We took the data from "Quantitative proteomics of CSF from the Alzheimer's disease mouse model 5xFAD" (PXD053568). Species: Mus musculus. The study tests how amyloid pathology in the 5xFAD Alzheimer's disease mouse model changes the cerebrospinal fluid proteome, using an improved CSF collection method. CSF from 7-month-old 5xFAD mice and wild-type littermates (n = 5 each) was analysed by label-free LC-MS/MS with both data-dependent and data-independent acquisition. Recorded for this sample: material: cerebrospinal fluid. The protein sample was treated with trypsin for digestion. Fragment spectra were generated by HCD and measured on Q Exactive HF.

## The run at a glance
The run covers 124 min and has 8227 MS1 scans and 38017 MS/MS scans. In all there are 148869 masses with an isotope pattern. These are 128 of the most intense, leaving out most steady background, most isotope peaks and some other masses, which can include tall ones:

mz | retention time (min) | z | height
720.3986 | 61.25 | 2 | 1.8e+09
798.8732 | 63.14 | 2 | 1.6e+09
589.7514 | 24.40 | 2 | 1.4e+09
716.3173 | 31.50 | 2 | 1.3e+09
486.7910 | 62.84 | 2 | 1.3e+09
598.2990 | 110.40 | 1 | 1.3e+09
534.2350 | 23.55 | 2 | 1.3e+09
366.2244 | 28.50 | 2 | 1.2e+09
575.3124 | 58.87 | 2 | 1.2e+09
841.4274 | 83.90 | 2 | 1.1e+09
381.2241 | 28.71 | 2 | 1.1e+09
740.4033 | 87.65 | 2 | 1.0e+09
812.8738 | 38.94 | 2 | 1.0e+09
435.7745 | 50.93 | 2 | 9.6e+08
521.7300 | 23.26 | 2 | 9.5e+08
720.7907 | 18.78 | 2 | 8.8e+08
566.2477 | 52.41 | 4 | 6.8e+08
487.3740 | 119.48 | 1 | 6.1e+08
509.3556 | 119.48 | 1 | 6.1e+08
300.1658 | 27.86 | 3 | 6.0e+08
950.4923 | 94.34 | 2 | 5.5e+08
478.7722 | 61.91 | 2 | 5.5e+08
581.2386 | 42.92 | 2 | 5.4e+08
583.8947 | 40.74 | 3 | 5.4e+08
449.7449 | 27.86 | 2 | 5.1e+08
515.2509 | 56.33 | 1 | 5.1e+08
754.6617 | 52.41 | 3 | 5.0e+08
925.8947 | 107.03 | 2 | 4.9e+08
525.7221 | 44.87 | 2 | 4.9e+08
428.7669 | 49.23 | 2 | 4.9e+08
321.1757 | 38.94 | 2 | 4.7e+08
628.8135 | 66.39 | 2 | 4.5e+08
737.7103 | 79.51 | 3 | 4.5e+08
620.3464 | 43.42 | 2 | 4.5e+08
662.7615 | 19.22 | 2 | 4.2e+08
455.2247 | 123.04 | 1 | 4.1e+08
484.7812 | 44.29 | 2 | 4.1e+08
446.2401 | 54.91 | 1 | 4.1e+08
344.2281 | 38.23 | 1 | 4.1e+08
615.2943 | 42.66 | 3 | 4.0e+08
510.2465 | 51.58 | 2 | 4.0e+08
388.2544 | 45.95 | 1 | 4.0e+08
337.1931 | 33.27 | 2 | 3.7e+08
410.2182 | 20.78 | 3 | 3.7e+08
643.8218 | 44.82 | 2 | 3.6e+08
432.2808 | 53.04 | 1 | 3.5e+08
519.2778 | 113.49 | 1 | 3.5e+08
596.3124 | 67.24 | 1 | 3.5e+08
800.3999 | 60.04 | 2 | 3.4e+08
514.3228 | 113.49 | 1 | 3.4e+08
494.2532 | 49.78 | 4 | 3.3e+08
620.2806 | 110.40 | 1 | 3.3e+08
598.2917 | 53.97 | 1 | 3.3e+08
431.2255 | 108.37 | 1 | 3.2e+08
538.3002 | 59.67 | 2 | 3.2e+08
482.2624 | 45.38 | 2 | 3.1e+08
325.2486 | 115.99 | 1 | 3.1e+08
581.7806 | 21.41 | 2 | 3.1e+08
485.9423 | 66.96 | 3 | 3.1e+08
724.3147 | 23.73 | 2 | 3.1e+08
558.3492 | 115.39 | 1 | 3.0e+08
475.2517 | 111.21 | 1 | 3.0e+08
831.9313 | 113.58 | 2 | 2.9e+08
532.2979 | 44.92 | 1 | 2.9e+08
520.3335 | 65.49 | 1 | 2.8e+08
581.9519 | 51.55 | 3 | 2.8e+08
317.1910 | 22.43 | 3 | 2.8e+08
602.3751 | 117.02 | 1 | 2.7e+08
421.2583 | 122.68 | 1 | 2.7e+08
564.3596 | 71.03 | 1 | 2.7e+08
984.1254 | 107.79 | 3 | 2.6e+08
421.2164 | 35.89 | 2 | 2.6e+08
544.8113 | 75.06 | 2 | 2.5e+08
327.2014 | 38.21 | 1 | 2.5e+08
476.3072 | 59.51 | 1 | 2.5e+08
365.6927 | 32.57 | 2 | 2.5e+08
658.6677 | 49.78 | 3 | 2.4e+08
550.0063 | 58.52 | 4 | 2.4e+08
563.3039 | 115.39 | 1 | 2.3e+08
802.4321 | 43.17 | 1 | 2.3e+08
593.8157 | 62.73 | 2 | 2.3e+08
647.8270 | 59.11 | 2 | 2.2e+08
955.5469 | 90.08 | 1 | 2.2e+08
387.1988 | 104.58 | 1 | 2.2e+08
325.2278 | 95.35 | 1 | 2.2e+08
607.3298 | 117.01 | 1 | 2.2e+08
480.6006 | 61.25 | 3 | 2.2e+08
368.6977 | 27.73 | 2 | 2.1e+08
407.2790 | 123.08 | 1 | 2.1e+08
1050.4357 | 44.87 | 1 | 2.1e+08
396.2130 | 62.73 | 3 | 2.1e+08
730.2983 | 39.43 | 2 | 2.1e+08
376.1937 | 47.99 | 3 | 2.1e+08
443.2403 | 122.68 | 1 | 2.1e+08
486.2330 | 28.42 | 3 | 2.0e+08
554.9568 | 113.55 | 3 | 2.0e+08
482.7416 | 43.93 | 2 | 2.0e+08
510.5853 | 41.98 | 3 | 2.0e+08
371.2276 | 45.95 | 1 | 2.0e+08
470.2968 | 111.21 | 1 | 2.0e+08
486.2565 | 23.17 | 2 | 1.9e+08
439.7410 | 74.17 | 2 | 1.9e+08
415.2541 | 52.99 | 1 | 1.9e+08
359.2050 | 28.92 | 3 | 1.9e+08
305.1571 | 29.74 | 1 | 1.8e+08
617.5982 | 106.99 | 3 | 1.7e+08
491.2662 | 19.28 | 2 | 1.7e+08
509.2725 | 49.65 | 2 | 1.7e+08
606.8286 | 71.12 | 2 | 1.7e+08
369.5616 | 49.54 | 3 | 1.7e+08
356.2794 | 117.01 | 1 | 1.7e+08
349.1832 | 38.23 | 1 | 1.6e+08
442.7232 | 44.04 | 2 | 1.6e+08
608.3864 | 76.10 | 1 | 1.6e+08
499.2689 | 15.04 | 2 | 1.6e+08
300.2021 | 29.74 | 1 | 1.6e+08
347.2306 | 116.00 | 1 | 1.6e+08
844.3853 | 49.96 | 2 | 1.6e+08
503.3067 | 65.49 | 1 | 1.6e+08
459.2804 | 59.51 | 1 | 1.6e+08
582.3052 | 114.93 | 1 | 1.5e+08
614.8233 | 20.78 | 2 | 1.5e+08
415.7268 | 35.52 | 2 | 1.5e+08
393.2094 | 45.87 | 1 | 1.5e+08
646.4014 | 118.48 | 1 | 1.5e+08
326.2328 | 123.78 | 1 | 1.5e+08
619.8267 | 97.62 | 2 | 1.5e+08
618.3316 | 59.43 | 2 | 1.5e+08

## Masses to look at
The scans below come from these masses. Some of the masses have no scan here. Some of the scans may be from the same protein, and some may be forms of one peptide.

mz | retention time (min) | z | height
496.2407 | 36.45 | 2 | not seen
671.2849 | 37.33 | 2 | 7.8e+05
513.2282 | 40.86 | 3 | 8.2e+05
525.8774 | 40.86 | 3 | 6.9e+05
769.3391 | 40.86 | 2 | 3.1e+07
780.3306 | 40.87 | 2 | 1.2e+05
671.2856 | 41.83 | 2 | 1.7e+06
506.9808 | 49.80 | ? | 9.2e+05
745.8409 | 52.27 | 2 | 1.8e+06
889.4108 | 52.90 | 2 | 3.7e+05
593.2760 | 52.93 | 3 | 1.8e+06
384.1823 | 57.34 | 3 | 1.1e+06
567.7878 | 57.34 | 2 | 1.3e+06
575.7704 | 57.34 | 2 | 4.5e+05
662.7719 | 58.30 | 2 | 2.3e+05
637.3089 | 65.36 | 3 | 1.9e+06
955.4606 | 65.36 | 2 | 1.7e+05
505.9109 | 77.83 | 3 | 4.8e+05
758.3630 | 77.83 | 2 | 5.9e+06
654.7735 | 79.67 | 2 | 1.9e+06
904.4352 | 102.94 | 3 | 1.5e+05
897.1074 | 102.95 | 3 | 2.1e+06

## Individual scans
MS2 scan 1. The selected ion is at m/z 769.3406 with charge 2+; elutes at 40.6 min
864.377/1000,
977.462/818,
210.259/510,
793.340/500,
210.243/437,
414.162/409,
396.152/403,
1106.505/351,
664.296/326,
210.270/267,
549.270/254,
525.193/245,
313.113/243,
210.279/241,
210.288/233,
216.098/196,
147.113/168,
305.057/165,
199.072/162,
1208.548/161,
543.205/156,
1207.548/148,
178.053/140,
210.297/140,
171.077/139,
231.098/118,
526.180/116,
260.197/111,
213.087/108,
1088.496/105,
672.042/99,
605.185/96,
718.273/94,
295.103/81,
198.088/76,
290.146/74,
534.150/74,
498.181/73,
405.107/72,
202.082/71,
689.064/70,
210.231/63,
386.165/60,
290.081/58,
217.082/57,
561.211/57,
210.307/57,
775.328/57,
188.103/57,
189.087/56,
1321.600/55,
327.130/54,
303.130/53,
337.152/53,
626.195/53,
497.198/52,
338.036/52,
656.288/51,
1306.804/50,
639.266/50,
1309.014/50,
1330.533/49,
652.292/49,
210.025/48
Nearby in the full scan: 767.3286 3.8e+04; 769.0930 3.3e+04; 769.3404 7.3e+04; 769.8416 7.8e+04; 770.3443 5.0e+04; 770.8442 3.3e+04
Peak labels:
* 147.113 = y1 +K
* 260.197 = y2 +I
* 549.270 = y4 +C(+57.02)E
* 664.296 = y5 +D
* 793.340 = y6 +E
* 864.377 = y7 +A
* 977.462 = y8 +L
* 1106.505 = y9 +E
* 1207.548 = y10 +T
* 1321.600 = y11 +N
* 217.082 = b2 +ES
* 561.211 = b5 +NTE
* 775.328 = y6-H2O
* 1088.496 = y9-H2O
* 652.292 = y11-H2O 2+
* 199.072 = b2-H2O
* 313.113 = b3-H2O
* 414.162 = b4-H2O
* 543.205 = b5-H2O
* 656.288 = b6-H2O
* 189.087 = a2
* 303.130 = a3
* 188.103 = internal NT-CO
* 198.088 = internal NT-H2O
* 202.082 = internal SN
* 213.087 = internal TE-H2O
* 216.098 = internal NT
* 231.098 = internal TE
* 290.081 = internal C(+57.02)E
* 405.107 = internal EDC(+57.02)
* 534.150 = internal EDC(+57.02)E
* 1208.548 = y10 13C
Best hit: ESNTELAEDC(+57.02)EIK
Posterior probability: 0.99
Other contenders: nothing close
Source protein: Kininogen-1 (Kng1, O08677)

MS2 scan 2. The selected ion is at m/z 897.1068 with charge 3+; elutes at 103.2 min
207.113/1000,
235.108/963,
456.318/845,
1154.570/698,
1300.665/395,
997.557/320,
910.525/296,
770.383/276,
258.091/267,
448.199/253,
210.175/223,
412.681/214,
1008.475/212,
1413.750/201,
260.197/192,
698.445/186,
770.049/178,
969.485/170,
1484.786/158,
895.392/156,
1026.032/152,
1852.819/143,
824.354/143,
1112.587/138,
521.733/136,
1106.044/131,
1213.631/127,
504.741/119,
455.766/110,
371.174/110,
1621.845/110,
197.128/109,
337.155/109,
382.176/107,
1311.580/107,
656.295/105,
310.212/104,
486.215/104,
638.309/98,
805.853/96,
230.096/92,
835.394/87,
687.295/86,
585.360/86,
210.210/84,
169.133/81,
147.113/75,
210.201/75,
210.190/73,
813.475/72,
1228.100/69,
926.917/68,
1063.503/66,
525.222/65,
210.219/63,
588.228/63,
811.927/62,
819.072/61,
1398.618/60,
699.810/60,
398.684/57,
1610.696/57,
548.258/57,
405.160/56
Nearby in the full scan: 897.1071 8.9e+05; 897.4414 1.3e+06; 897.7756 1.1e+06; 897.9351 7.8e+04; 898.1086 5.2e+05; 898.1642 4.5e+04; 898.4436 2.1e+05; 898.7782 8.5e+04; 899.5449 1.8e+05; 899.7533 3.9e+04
Peak labels:
* 147.113 = y1 +K
* 260.197 = y2 +L
* 456.318 = y4 +PV
* 585.360 = y5 +E
* 698.445 = y6 +L
* 813.475 = y7 +D
* 910.525 = y8 +P
* 455.766 = y8 2+
* 997.557 = y9 +S
* 1112.587 = y10 +D
* 1213.631 = y11 +T
* 1300.665 = y12 +S
* 1413.750 = y13 +I
* 1484.786 = y14 +A
* 1621.845 = y15 +H
* 969.485 = y18 2+ +GC(+57.02)V
* 1026.032 = y19 2+ +I
* 1106.044 = y20 2+ +C(+57.02)
* 1154.570 = y21 2+ +P
* 770.049 = y21 3+
* 1228.100 = y22 2+ +F
* 819.072 = y22 3+
* 235.108 = b2 +AY
* 382.176 = b3 +F
* 207.113 = a2
* 169.133 = internal PV-CO
* 197.128 = internal PV
* 230.096 = internal PC(+57.02)-CO
* 258.091 = internal PC(+57.02)
* 310.212 = internal PVL
* 371.174 = internal PC(+57.02)I
* 405.160 = internal FPC(+57.02)
* 588.228 = internal PC(+57.02)IGC(+57.02)
* 687.295 = internal PC(+57.02)IGC(+57.02)V
* 770.383 = y21 3+ 13C
Best hit: AYFPC(+57.02)IGC(+57.02)VHAISTDSPDLEPVLK
Posterior probability: 0.99
Other contenders: nothing close
Source protein: Kininogen-1 (Kng1, O08677)

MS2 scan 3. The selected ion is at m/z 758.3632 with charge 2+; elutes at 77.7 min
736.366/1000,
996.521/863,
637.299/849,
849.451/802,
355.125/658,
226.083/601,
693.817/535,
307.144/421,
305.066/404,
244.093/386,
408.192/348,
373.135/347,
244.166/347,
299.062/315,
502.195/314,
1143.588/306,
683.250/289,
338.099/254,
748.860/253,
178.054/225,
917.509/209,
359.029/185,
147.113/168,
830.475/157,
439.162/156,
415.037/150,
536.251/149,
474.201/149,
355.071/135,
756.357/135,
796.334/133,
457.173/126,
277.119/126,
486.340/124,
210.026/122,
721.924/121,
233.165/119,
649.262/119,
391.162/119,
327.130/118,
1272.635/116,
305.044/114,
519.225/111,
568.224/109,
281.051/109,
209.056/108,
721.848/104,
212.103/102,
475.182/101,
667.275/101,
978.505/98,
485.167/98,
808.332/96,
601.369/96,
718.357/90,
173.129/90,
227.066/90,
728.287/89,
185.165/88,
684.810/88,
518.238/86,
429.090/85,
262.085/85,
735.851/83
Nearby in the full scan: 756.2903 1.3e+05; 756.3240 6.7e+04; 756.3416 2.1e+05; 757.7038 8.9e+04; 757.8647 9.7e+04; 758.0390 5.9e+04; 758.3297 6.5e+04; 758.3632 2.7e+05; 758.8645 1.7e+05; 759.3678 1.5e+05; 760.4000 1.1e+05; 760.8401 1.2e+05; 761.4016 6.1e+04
Peak labels:
* 147.113 = y1 +K
* 307.144 = y2 +C(+57.02)
* 408.192 = y3 +T
* 536.251 = y4 +Q
* 637.299 = y5 +T
* 736.366 = y6 +V
* 849.451 = y7 +I
* 996.521 = y8 +F
* 1143.588 = y9 +F
* 1272.635 = y10 +E
* 244.093 = b2 +EN
* 373.135 = b3 +E
* 667.275 = b5 +FF
* 391.162 = y3-NH3
* 518.238 = y4-H2O
* 519.225 = y4-NH3
* 718.357 = y6-H2O
* 978.505 = y8-H2O
* 226.083 = b2-H2O
* 227.066 = b2-NH3
* 355.125 = b3-H2O
* 502.195 = b4-H2O
* 649.262 = b5-H2O
* 262.085 = internal TC(+57.02)
* 277.119 = internal EF
Best hit: ENEFFIVTQTC(+57.02)K
Posterior probability: 0.99
Other contenders: nothing close
Source protein: Kininogen-1 (Kng1, O08677)

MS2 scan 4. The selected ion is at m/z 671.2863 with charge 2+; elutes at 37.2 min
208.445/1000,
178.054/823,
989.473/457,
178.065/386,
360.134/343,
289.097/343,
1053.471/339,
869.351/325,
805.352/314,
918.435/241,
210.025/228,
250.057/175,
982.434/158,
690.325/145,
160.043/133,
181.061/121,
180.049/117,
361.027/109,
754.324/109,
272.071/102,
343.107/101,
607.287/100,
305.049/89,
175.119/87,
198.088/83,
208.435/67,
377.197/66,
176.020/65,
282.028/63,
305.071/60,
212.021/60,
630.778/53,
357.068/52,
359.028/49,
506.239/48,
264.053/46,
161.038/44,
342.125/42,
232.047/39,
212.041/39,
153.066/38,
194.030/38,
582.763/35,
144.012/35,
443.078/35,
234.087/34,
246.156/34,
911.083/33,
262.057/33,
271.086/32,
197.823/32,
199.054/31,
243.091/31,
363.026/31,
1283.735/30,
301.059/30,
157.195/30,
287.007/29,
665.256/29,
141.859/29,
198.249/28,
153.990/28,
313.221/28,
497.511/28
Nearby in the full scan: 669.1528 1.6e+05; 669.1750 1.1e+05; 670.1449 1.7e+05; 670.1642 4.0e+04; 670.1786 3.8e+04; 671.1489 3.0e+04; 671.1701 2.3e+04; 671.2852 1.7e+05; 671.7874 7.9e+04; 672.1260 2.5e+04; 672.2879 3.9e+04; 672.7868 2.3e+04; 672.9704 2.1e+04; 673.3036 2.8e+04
Peak labels:
* 175.119 = y1 +R
* 246.156 = y2 +A
* 377.197 = y3 +M
* 506.239 = y4 +E
* 607.287 = y5 +T
* 754.324 = y6 +M(+15.99)
* 869.351 = y7 +D
* 982.434 = y8 +L
* 1053.471 = y9 +A
* 289.097 = b2 +C(+57.02)Q
* 360.134 = b3 +A
* 690.325 = y6-CH4SO
* 805.352 = y7-CH4SO
* 918.435 = y8-CH4SO
* 989.473 = y9-CH4SO
* 271.086 = b2-H2O
* 272.071 = b2-NH3
* 342.125 = b3-H2O
* 343.107 = b3-NH3
Best hit: C(+57.02)QALDM(+15.99)TEMAR
Posterior probability: 0.99
Other contenders: nothing close
Source protein: Kininogen-1 (Kng1, O08677)

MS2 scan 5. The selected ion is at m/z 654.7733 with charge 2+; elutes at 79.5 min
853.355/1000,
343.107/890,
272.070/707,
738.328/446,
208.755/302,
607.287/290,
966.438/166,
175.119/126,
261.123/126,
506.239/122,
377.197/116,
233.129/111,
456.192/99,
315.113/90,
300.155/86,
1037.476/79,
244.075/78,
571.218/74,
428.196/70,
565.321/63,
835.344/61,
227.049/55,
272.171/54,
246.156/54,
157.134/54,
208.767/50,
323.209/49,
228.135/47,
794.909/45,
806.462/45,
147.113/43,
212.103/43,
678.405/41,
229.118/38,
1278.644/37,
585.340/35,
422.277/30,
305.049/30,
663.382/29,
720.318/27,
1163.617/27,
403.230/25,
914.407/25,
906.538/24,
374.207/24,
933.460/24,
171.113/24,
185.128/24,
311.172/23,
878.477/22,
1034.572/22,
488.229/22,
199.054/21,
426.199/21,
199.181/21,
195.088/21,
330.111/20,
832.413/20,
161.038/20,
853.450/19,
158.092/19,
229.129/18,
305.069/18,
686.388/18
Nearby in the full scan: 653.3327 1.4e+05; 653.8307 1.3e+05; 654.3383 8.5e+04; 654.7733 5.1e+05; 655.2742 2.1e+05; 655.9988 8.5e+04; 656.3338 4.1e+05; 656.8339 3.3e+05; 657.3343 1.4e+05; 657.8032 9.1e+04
Compared with scan 4, this peptide measures about 33.03 Da lighter. Recurring here: that scan's y1, y2, y3, y4 and y5.
Peak labels:
* 175.119 = y1 +R
* 246.156 = y2 +A
* 377.197 = y3 +M
* 506.239 = y4 +E
* 607.287 = y5 +T
* 738.328 = y6 +M
* 853.355 = y7 +D
* 966.438 = y8 +L
* 1037.476 = y9 +A
* 272.070 = b2 +C(+57.02)Q(-17.03)
* 343.107 = b3 +A
* 456.192 = b4 +L
* 571.218 = b5 +D
* 158.092 = y1-NH3
* 229.129 = y2-NH3
* 488.229 = y4-H2O
* 720.318 = y6-H2O
* 835.344 = y7-H2O
* 244.075 = a2
* 315.113 = a3
* 428.196 = a4
* 157.134 = internal AL-CO
* 185.128 = internal AL
* 229.118 = internal LD
* 300.155 = internal ALD
Best hit: C(+57.02)Q(-17.03)ALDMTEMAR
Posterior probability: 0.90
Other contenders: nothing close
Source protein: Kininogen-1 (Kng1, O08677)

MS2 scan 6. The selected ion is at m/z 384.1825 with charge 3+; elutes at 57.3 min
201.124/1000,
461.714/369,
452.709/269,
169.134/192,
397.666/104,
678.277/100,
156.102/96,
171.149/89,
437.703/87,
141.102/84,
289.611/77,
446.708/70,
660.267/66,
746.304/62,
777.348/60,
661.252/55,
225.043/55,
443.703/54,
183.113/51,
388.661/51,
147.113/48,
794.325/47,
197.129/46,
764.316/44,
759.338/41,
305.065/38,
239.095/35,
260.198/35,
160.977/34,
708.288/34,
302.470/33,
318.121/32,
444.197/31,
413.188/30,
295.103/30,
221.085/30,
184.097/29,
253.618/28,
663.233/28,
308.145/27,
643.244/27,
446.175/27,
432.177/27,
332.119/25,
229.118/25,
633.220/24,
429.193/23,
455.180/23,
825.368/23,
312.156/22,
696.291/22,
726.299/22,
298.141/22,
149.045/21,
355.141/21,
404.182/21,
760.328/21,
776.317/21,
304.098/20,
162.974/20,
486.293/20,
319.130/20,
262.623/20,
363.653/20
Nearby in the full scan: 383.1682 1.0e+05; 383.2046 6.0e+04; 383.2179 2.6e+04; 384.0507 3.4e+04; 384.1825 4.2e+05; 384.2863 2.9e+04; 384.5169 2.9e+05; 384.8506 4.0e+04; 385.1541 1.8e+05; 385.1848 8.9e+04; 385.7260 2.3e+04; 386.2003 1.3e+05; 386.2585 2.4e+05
Peak labels:
* 147.113 = y1 +K
* 260.198 = y2 +L
* 262.623 = y4 2+ +PE(+37.95)
* 726.299 = y6 +DS
* 363.653 = y6 2+
* 825.368 = y7 +V
* 413.188 = y7 2+
* 461.714 = y8 2+ +P
* 308.145 = y8 3+
* 229.118 = b2 +DI
* 253.618 = y4-H2O 2+
* 708.288 = y6-H2O
* 355.141 = y6-NH3 2+
* 404.182 = y7-H2O 2+
* 452.709 = y8-H2O 2+
* 201.124 = a2
* 169.134 = internal PV-CO
* 197.129 = internal PV
* 312.156 = internal PVD
* 663.233 = internal PVDSPE(+37.95)
Best hit: DIPVDSPELK, carrying a calcium ion in place of two protons (+37.947 Da) at an undetermined site
Posterior probability: 0.90
Other contenders: nothing close
Source protein: Kininogen-1 (Kng1, O08677)

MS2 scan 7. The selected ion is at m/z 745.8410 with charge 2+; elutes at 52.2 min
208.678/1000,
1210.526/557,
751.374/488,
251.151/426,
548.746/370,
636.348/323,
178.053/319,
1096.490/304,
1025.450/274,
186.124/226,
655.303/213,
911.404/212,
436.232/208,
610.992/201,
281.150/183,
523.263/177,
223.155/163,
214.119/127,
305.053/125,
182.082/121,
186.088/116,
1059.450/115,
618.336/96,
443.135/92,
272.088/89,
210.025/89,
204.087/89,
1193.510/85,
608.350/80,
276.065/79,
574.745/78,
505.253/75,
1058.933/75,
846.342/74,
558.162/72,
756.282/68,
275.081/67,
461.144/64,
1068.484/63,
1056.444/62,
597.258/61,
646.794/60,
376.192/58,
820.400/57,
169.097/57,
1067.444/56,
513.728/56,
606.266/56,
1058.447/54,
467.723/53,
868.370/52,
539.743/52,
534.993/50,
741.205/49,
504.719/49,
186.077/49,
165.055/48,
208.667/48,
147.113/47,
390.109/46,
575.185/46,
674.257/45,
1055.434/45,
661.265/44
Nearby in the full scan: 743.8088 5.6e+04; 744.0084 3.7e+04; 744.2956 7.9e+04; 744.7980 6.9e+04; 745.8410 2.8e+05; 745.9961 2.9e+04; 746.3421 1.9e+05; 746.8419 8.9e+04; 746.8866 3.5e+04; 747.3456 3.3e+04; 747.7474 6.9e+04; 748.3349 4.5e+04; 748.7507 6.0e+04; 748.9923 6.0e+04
Peak labels:
* 182.082 = y1 +Y
* 281.150 = y2 +V
* 251.151 = b2 +HL
* 436.232 = b4 +GQ
* 523.263 = b5 +S
* 636.348 = b6 +L
* 751.374 = b7 +D
* 376.192 = b7 2+
* 911.404 = b8 +C(+57.02)
* 1025.450 = b9 +N
* 1096.490 = b10 +A
* 548.746 = b10 2+
* 1210.526 = b11 +N
* 655.303 = b12 2+ +V
* 505.253 = b5-H2O
* 618.336 = b6-H2O
* 504.719 = b9-NH3 2+
* 539.743 = b10-H2O 2+
* 1193.510 = b11-NH3
* 597.258 = b11-NH3 2+
* 646.794 = b12-NH3 2+
* 223.155 = a2
* 608.350 = a6
* 1068.484 = a10
* 186.088 = internal GQ
* 186.124 = internal NV-CO
* 214.119 = internal NV
* 275.081 = internal C(+57.02)N
* 276.065 = internal DC(+57.02)
* 390.109 = internal DC(+57.02)N
* 461.144 = internal DC(+57.02)NA
Best hit: HLGQSLDC(+57.02)NANVY
Posterior probability: 0.99
Other contenders: nothing close
Source protein: Kininogen-1 (Kng1, O08677)

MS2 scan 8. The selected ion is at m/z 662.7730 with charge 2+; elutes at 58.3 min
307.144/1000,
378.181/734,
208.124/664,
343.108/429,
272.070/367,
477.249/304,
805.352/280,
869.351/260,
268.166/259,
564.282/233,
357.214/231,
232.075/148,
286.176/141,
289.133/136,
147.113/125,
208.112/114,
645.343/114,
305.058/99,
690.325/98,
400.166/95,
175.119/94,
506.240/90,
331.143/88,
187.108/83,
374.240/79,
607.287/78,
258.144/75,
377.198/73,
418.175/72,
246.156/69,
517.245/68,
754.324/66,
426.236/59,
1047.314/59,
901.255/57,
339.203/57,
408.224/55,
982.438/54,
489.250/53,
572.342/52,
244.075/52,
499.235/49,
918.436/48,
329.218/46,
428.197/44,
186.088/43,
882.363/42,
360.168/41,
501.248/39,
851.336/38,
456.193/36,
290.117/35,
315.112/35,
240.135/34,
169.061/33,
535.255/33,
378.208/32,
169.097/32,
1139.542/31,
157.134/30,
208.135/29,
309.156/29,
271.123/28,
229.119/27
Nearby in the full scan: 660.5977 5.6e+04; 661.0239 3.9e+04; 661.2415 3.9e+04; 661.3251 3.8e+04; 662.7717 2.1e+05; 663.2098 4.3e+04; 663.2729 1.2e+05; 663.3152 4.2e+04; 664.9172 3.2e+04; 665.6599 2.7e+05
Compared with scan 5, the neutral mass is about 16.00 Da heavier. Recurring here: that scan's b2, b3, b4, y1, y2, y3, y4 and y5. Shifted by that mass: scan 5's y6 to 754.324, y7 to 869.351, y8 to 982.438.
Peak labels:
* 175.119 = y1 +R
* 246.156 = y2 +A
* 377.198 = y3 +M
* 506.240 = y4 +E
* 607.287 = y5 +T
* 754.324 = y6 +M(+15.99)
* 869.351 = y7 +D
* 982.438 = y8 +L
* 272.070 = b2 +C(+57.02)Q(-17.03)
* 343.108 = b3 +A
* 456.193 = b4 +L
* 360.168 = y3-NH3
* 690.325 = y6-CH4SO
* 805.352 = y7-CH4SO
* 851.336 = y7-H2O
* 918.436 = y8-CH4SO
* 244.075 = a2
* 315.112 = a3
* 428.197 = a4
Best hit: C(+57.02)Q(-17.03)ALDM(+15.99)TEMAR
Posterior probability: 0.75
Other contenders: nothing close
Source protein: Kininogen-1 (Kng1, O08677), if the peptide is right

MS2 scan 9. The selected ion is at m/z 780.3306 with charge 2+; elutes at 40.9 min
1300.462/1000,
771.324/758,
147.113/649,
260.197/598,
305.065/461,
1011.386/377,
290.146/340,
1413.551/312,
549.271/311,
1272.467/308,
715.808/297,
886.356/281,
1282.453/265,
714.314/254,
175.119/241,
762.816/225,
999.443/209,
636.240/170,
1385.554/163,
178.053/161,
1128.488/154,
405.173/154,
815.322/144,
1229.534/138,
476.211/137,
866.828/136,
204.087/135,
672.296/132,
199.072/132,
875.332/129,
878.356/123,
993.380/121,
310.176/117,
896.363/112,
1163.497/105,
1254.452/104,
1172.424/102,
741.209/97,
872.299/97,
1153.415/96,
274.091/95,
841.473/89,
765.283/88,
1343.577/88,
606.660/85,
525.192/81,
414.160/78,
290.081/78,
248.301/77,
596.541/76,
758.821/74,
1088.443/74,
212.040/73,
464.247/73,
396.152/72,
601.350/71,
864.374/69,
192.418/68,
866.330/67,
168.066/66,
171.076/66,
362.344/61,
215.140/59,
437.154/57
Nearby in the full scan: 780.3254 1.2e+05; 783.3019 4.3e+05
Relative to scan 1, the neutral mass is about 21.98 Da heavier. Recurring here: scan 1's y1, y2 and y4. Moved by the same mass: scan 1's y6 to 815.322, y7 to 886.356, y8 to 999.443, y9 to 1128.488, y10 to 1229.534.
Peak labels:
* 147.113 = y1 +K
* 260.197 = y2 +I
* 549.271 = y4 +C(+57.02)E
* 815.322 = y6 +E(+21.98)D
* 886.356 = y7 +A
* 999.443 = y8 +L
* 1128.488 = y9 +E
* 1229.534 = y10 +T
* 1343.577 = y11 +N
* 672.296 = y11 2+
* 715.808 = y12 2+ +S
* 896.363 = b8
* 1011.386 = b9 +D
* 1300.462 = b11 +C(+57.02)E
* 1413.551 = b12 +I
* 199.072 = b2-H2O
* 414.160 = b4-H2O
* 878.356 = b8-H2O
* 993.380 = b9-H2O
* 1153.415 = b10-H2O
* 1282.453 = b11-H2O
* 1272.467 = a11
* 1385.554 = a12
* 771.324 = prec-H2O 2+
* 290.081 = internal C(+57.02)E
Best hit: ESNTELAEDC(+57.02)EIK with a sodium ion in place of a proton (+21.982 Da); the site is not settled
Posterior probability: 0.90
Other contenders: nothing close
Source protein: Kininogen-1 (Kng1, O08677)

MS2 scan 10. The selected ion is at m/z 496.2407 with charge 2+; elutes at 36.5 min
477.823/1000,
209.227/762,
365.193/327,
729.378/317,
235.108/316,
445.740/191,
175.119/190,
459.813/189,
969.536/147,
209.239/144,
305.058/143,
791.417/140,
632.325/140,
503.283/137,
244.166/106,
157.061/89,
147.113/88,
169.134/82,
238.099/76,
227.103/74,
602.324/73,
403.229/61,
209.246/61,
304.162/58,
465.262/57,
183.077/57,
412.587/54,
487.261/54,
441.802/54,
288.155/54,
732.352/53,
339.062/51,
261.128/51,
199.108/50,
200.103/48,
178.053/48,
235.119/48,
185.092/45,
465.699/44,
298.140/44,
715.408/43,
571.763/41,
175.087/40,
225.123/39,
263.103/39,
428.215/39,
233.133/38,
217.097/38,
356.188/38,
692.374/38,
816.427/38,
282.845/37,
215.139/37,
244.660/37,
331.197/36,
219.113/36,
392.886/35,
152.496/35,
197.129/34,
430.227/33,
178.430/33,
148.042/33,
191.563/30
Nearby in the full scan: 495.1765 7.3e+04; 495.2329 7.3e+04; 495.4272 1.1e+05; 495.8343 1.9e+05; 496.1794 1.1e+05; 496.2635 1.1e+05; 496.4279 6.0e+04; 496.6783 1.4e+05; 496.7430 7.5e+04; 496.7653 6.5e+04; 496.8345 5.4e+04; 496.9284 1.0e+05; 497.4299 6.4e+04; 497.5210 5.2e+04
Peak labels:
* 147.113 = y1 +K
* 244.166 = y2 +P
* 331.197 = y3 +S
* 503.283 = y5 +AT
* 632.325 = y6 +E
* 729.378 = y7 +P
* 365.193 = y7 2+
* 263.103 = b2 +DF
* 356.188 = y7-H2O 2+
* 235.108 = a2
* 298.140 = internal PEA
Best hit: DFPEATSPK
Posterior probability: 0.99
Other contenders: nothing close
Source protein: Kininogen-1 (Kng1, O08677)

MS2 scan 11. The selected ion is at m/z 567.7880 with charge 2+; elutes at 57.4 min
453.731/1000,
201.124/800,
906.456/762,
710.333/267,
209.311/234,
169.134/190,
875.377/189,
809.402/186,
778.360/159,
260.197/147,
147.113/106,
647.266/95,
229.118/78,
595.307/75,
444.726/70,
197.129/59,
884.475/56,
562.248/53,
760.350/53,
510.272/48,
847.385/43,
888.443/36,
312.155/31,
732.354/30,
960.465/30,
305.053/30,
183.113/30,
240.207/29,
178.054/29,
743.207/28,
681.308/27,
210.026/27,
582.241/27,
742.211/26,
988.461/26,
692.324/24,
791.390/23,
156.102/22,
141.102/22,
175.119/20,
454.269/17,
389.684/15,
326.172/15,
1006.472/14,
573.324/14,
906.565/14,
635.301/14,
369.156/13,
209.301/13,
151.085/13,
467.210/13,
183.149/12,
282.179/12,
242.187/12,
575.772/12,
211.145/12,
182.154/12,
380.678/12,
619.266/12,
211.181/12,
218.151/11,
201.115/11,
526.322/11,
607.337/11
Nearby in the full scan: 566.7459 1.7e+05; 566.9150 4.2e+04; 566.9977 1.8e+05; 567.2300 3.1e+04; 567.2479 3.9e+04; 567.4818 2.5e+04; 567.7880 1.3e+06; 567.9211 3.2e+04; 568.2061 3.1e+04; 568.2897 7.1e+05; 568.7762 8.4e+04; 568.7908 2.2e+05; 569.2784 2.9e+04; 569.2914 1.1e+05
Compared with scan 6, this peptide measures about 15.96 Da lighter. Recurring here: scan 6's b2, y1 and y2. Shifted by that mass, divided by the ion's charge: that scan's y6 to 710.333, y7 to 809.402, y8 2+ to 453.731.
Peak labels:
* 147.113 = y1 +K
* 260.197 = y2 +L
* 573.324 = y5 +SPE
* 710.333 = y6 +D(+21.98)
* 809.402 = y7 +V
* 906.456 = y8 +P
* 453.731 = y8 2+
* 510.272 = y9 2+ +I
* 229.118 = b2 +DI
* 326.172 = b3 +P
* 562.248 = b5 +VD(+21.98)
* 875.377 = b8 +SPE
* 988.461 = b9 +L
* 242.187 = y2-H2O
* 692.324 = y6-H2O
* 791.390 = y7-H2O
* 888.443 = y8-H2O
* 444.726 = y8-H2O 2+
* 201.124 = a2
* 847.385 = a8
* 960.465 = a9
* 169.134 = internal PV-CO
* 183.149 = internal IP-CO
* 197.129 = internal PV
* 211.145 = internal IP
* 647.266 = internal PVD(+21.98)SPE
Best hit: DIPVDSPELK and a sodium ion in place of a proton (+21.982 Da), position not fixed by the fragments
Posterior probability: 0.90
Other contenders: nothing close
Source protein: Kininogen-1 (Kng1, O08677)

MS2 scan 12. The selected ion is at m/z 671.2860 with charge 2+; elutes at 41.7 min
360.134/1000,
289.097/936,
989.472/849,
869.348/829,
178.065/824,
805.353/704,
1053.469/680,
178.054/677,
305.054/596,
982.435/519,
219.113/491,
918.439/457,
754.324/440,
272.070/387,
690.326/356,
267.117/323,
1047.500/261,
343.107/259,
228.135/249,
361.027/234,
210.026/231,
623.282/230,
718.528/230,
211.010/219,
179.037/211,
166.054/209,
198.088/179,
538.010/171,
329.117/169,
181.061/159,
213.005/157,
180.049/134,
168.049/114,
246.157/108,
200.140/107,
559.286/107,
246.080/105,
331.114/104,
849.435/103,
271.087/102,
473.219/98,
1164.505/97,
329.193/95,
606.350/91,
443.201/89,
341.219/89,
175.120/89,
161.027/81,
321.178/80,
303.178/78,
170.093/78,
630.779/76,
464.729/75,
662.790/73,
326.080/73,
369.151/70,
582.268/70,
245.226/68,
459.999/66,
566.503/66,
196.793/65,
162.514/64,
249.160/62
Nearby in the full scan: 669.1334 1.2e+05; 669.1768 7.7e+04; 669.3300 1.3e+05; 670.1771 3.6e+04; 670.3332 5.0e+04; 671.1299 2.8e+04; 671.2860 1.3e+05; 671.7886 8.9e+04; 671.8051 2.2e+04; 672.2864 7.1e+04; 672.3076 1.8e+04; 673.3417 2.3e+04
Same precursor as scan 4, but 4 min later. A modification may sit on another residue here, which would move the fragments between the two sites. Recurring here: that scan's b2, b3, y1, y2, y6, y7, y8 and y9.
Peak labels:
* 175.120 = y1 +R
* 246.157 = y2 +A
* 623.282 = y5 +TEM(+15.99)
* 754.324 = y6 +M
* 869.348 = y7 +D
* 982.435 = y8 +L
* 1053.469 = y9 +A
* 289.097 = b2 +C(+57.02)Q
* 360.134 = b3 +A
* 473.219 = b4 +L
* 329.193 = y3-CH4SO
* 559.286 = y5-CH4SO
* 690.326 = y6-CH4SO
* 369.151 = y6-NH3 2+
* 805.353 = y7-CH4SO
* 918.439 = y8-CH4SO
* 989.472 = y9-CH4SO
* 1164.505 = y10-NH3
* 582.268 = y10-H2O 2+
* 271.087 = b2-H2O
* 272.070 = b2-NH3
* 343.107 = b3-NH3
Best hit: C(+57.02)QALDMTEM(+15.99)AR
Posterior probability: 0.95
Other contenders: nothing close
Source protein: Kininogen-1 (Kng1, O08677)

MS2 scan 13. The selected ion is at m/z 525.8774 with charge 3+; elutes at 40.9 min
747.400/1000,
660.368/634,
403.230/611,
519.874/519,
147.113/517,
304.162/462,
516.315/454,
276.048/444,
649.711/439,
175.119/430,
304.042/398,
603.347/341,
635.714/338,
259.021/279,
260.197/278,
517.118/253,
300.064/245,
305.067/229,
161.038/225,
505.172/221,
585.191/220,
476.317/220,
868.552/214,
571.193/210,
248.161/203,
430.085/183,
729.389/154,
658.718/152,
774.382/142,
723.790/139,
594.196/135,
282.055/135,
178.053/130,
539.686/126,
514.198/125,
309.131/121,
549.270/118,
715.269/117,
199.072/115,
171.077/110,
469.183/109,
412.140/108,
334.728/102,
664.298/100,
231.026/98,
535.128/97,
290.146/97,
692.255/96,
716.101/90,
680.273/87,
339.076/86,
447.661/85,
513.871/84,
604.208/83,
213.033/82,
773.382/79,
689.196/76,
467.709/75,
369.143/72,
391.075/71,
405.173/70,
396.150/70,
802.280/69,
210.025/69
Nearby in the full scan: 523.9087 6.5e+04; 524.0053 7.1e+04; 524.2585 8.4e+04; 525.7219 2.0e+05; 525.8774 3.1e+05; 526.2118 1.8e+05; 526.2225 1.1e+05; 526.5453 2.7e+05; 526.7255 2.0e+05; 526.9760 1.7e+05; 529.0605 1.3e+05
Peak labels:
* 147.113 = y1 +K
* 260.197 = y2 +I
* 549.270 = y4 +C(+57.02)E
* 664.298 = y5 +D
* 680.273 = y11 2+
* 723.790 = y12 2+ +S
* 199.072 = b2-H2O
* 519.874 = prec-H2O 3+
Best hit: ESNTELAEDC(+57.02)EIK plus a calcium ion in place of two protons (+37.947 Da), site not determined
Posterior probability: 0.40
Other contenders: nothing close
Source protein: Kininogen-1 (Kng1, O08677), if the peptide is right

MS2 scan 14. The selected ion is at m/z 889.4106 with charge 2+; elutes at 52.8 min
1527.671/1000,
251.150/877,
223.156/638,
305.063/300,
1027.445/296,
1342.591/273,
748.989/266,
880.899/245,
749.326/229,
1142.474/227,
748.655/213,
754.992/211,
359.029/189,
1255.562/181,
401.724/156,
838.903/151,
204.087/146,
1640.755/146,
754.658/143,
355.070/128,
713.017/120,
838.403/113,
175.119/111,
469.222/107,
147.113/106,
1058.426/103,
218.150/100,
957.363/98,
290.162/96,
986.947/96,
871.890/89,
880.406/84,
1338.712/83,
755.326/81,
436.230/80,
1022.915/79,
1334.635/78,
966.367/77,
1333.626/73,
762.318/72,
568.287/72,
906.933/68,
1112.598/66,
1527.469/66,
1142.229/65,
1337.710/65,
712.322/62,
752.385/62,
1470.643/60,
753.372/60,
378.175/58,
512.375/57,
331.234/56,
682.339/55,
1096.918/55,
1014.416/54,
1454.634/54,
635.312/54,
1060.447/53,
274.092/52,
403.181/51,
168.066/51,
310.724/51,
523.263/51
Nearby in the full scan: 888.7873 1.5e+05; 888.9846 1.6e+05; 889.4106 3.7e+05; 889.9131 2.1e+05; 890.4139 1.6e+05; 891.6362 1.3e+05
Relative to scan 7, the neutral mass is about 287.14 Da heavier. Recurring here: scan 7's b2, b4 and b5. Moved by the same mass: that scan's y1 to 469.222 (y3 here), y2 to 568.287 (y4 here).
Peak labels:
* 175.119 = y1 +R
* 469.222 = y3 +YM
* 568.287 = y4 +V
* 682.339 = y5 +N
* 753.372 = y6 +A
* 1027.445 = y8 +C(+57.02)N
* 1142.474 = y9 +D
* 1255.562 = y10 +L
* 1342.591 = y11 +S
* 1470.643 = y12 +Q
* 1527.671 = y13 +G
* 1640.755 = y14 +L
* 251.150 = b2 +HL
* 436.230 = b4 +GQ
* 523.263 = b5 +S
* 755.326 = y13-H2O 2+
* 290.162 = b3-H2O
* 223.156 = a2
* 880.406 = prec-H2O 2+
* 880.899 = prec-NH3 2+
Best hit: HLGQSLDC(+57.02)NANVYMR
Posterior probability: 0.99
Other contenders: nothing close
Source protein: Kininogen-1 (Kng1, O08677)

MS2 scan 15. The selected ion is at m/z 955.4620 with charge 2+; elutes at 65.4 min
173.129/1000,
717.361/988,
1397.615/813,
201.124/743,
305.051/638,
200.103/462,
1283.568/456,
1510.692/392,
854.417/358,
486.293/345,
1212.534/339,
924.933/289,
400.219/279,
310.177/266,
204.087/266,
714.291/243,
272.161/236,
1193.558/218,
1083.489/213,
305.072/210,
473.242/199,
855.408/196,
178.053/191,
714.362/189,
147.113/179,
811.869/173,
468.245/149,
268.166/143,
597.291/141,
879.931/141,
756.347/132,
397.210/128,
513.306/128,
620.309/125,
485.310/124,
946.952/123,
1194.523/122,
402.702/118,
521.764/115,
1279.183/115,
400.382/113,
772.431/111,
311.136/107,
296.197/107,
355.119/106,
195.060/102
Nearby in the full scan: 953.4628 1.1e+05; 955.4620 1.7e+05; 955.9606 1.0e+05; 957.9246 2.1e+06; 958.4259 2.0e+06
Peak labels:
* 147.113 = y1 +K
* 310.177 = y2 +Y
* 473.242 = y3 +Y
* 620.309 = y4 +F
* 717.361 = y5 +P
* 854.417 = y6 +H
* 1083.489 = y8 +ND
* 1212.534 = y9 +E
* 1283.568 = y10 +A
* 1397.615 = y11 +N
* 1510.692 = y12 +L
* 855.408 = y14 2+ +AQ
* 201.124 = b2 +SI
* 272.161 = b3 +A
* 400.219 = b4 +Q
* 513.306 = b5 +L
* 1193.558 = b11
* 1194.523 = y9-H2O
* 173.129 = a2
* 485.310 = a5
* 946.952 = prec-NH3 2+
* 200.103 = internal AQ
Best hit: SIAQLNAENDHPFYYK
Posterior probability: 0.99
Other contenders: nothing close
Source protein: Kininogen-1 (Kng1, O08677)

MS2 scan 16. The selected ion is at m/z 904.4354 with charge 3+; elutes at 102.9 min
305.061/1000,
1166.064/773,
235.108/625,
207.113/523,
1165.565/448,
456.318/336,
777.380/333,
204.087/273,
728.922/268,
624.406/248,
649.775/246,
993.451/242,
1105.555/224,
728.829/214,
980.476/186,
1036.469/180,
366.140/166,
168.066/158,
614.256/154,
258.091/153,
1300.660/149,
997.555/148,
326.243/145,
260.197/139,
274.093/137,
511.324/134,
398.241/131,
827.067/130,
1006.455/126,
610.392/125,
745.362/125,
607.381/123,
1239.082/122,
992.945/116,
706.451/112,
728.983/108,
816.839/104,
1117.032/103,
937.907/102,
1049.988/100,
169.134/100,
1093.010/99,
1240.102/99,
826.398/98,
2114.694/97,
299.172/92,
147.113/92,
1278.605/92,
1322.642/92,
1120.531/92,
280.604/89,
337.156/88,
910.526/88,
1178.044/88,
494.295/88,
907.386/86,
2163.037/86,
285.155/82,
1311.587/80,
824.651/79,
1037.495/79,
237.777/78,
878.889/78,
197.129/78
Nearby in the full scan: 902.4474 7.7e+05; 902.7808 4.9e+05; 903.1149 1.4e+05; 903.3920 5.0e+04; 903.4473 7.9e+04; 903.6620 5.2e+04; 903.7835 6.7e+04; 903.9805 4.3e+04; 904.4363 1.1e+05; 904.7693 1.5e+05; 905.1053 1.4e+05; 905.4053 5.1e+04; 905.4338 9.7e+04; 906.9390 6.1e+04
Peak labels: none
Best hit: unassigned

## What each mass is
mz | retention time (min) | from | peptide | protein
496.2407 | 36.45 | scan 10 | DFPEATSPK | Kng1
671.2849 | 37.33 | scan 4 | C(+57.02)QALDM(+15.99)TEMAR | Kng1
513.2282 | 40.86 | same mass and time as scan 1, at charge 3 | ESNTELAEDC(+57.02)EIK | Kng1
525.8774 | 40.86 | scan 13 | ESNTELAEDC(+57.02)EIK plus a calcium ion in place of two protons (+37.947 Da), site not determined (only a guess) | Kng1, if the peptide is right
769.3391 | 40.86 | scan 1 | ESNTELAEDC(+57.02)EIK | Kng1
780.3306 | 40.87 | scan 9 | ESNTELAEDC(+57.02)EIK and a sodium ion in place of a proton (+21.982 Da), position not fixed by the fragments | Kng1
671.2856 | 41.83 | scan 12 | C(+57.02)QALDMTEM(+15.99)AR | Kng1
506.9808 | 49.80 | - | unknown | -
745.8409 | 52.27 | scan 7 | HLGQSLDC(+57.02)NANVY | Kng1
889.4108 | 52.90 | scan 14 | HLGQSLDC(+57.02)NANVYMR | Kng1
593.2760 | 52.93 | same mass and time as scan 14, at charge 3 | HLGQSLDC(+57.02)NANVYMR | Kng1
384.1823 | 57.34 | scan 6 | DIPVDSPELK, carrying a calcium ion in place of two protons (+37.947 Da) at an undetermined site | Kng1
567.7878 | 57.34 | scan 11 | DIPVDSPELK and a sodium ion in place of a proton (+21.982 Da), position not fixed by the fragments | Kng1
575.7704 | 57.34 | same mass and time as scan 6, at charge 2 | DIPVDSPELK, carrying a calcium ion in place of two protons (+37.947 Da) at an undetermined site | Kng1
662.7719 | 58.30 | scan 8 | C(+57.02)Q(-17.03)ALDM(+15.99)TEMAR (uncertain) | Kng1, if the peptide is right
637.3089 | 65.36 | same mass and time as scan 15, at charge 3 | SIAQLNAENDHPFYYK | Kng1
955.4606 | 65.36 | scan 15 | SIAQLNAENDHPFYYK | Kng1
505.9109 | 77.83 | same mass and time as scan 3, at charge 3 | ENEFFIVTQTC(+57.02)K | Kng1
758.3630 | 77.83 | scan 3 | ENEFFIVTQTC(+57.02)K | Kng1
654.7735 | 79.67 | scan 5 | C(+57.02)Q(-17.03)ALDMTEMAR | Kng1
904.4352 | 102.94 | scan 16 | unknown | -
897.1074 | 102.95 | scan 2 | AYFPC(+57.02)IGC(+57.02)VHAISTDSPDLEPVLK | Kng1

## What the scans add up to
- Scans 1, 2, 3, 4, 5, 6, 7, 9, 10, 11, 12, 14 and 15: 9 peptides of Kininogen-1 (Kng1, O08677). These scans cover residues 115-126, 137-160, 269-278, 284-299, 330-357, 369-379 and 622-630 of its 661 residues. Scans 8 and 13 may belong here too.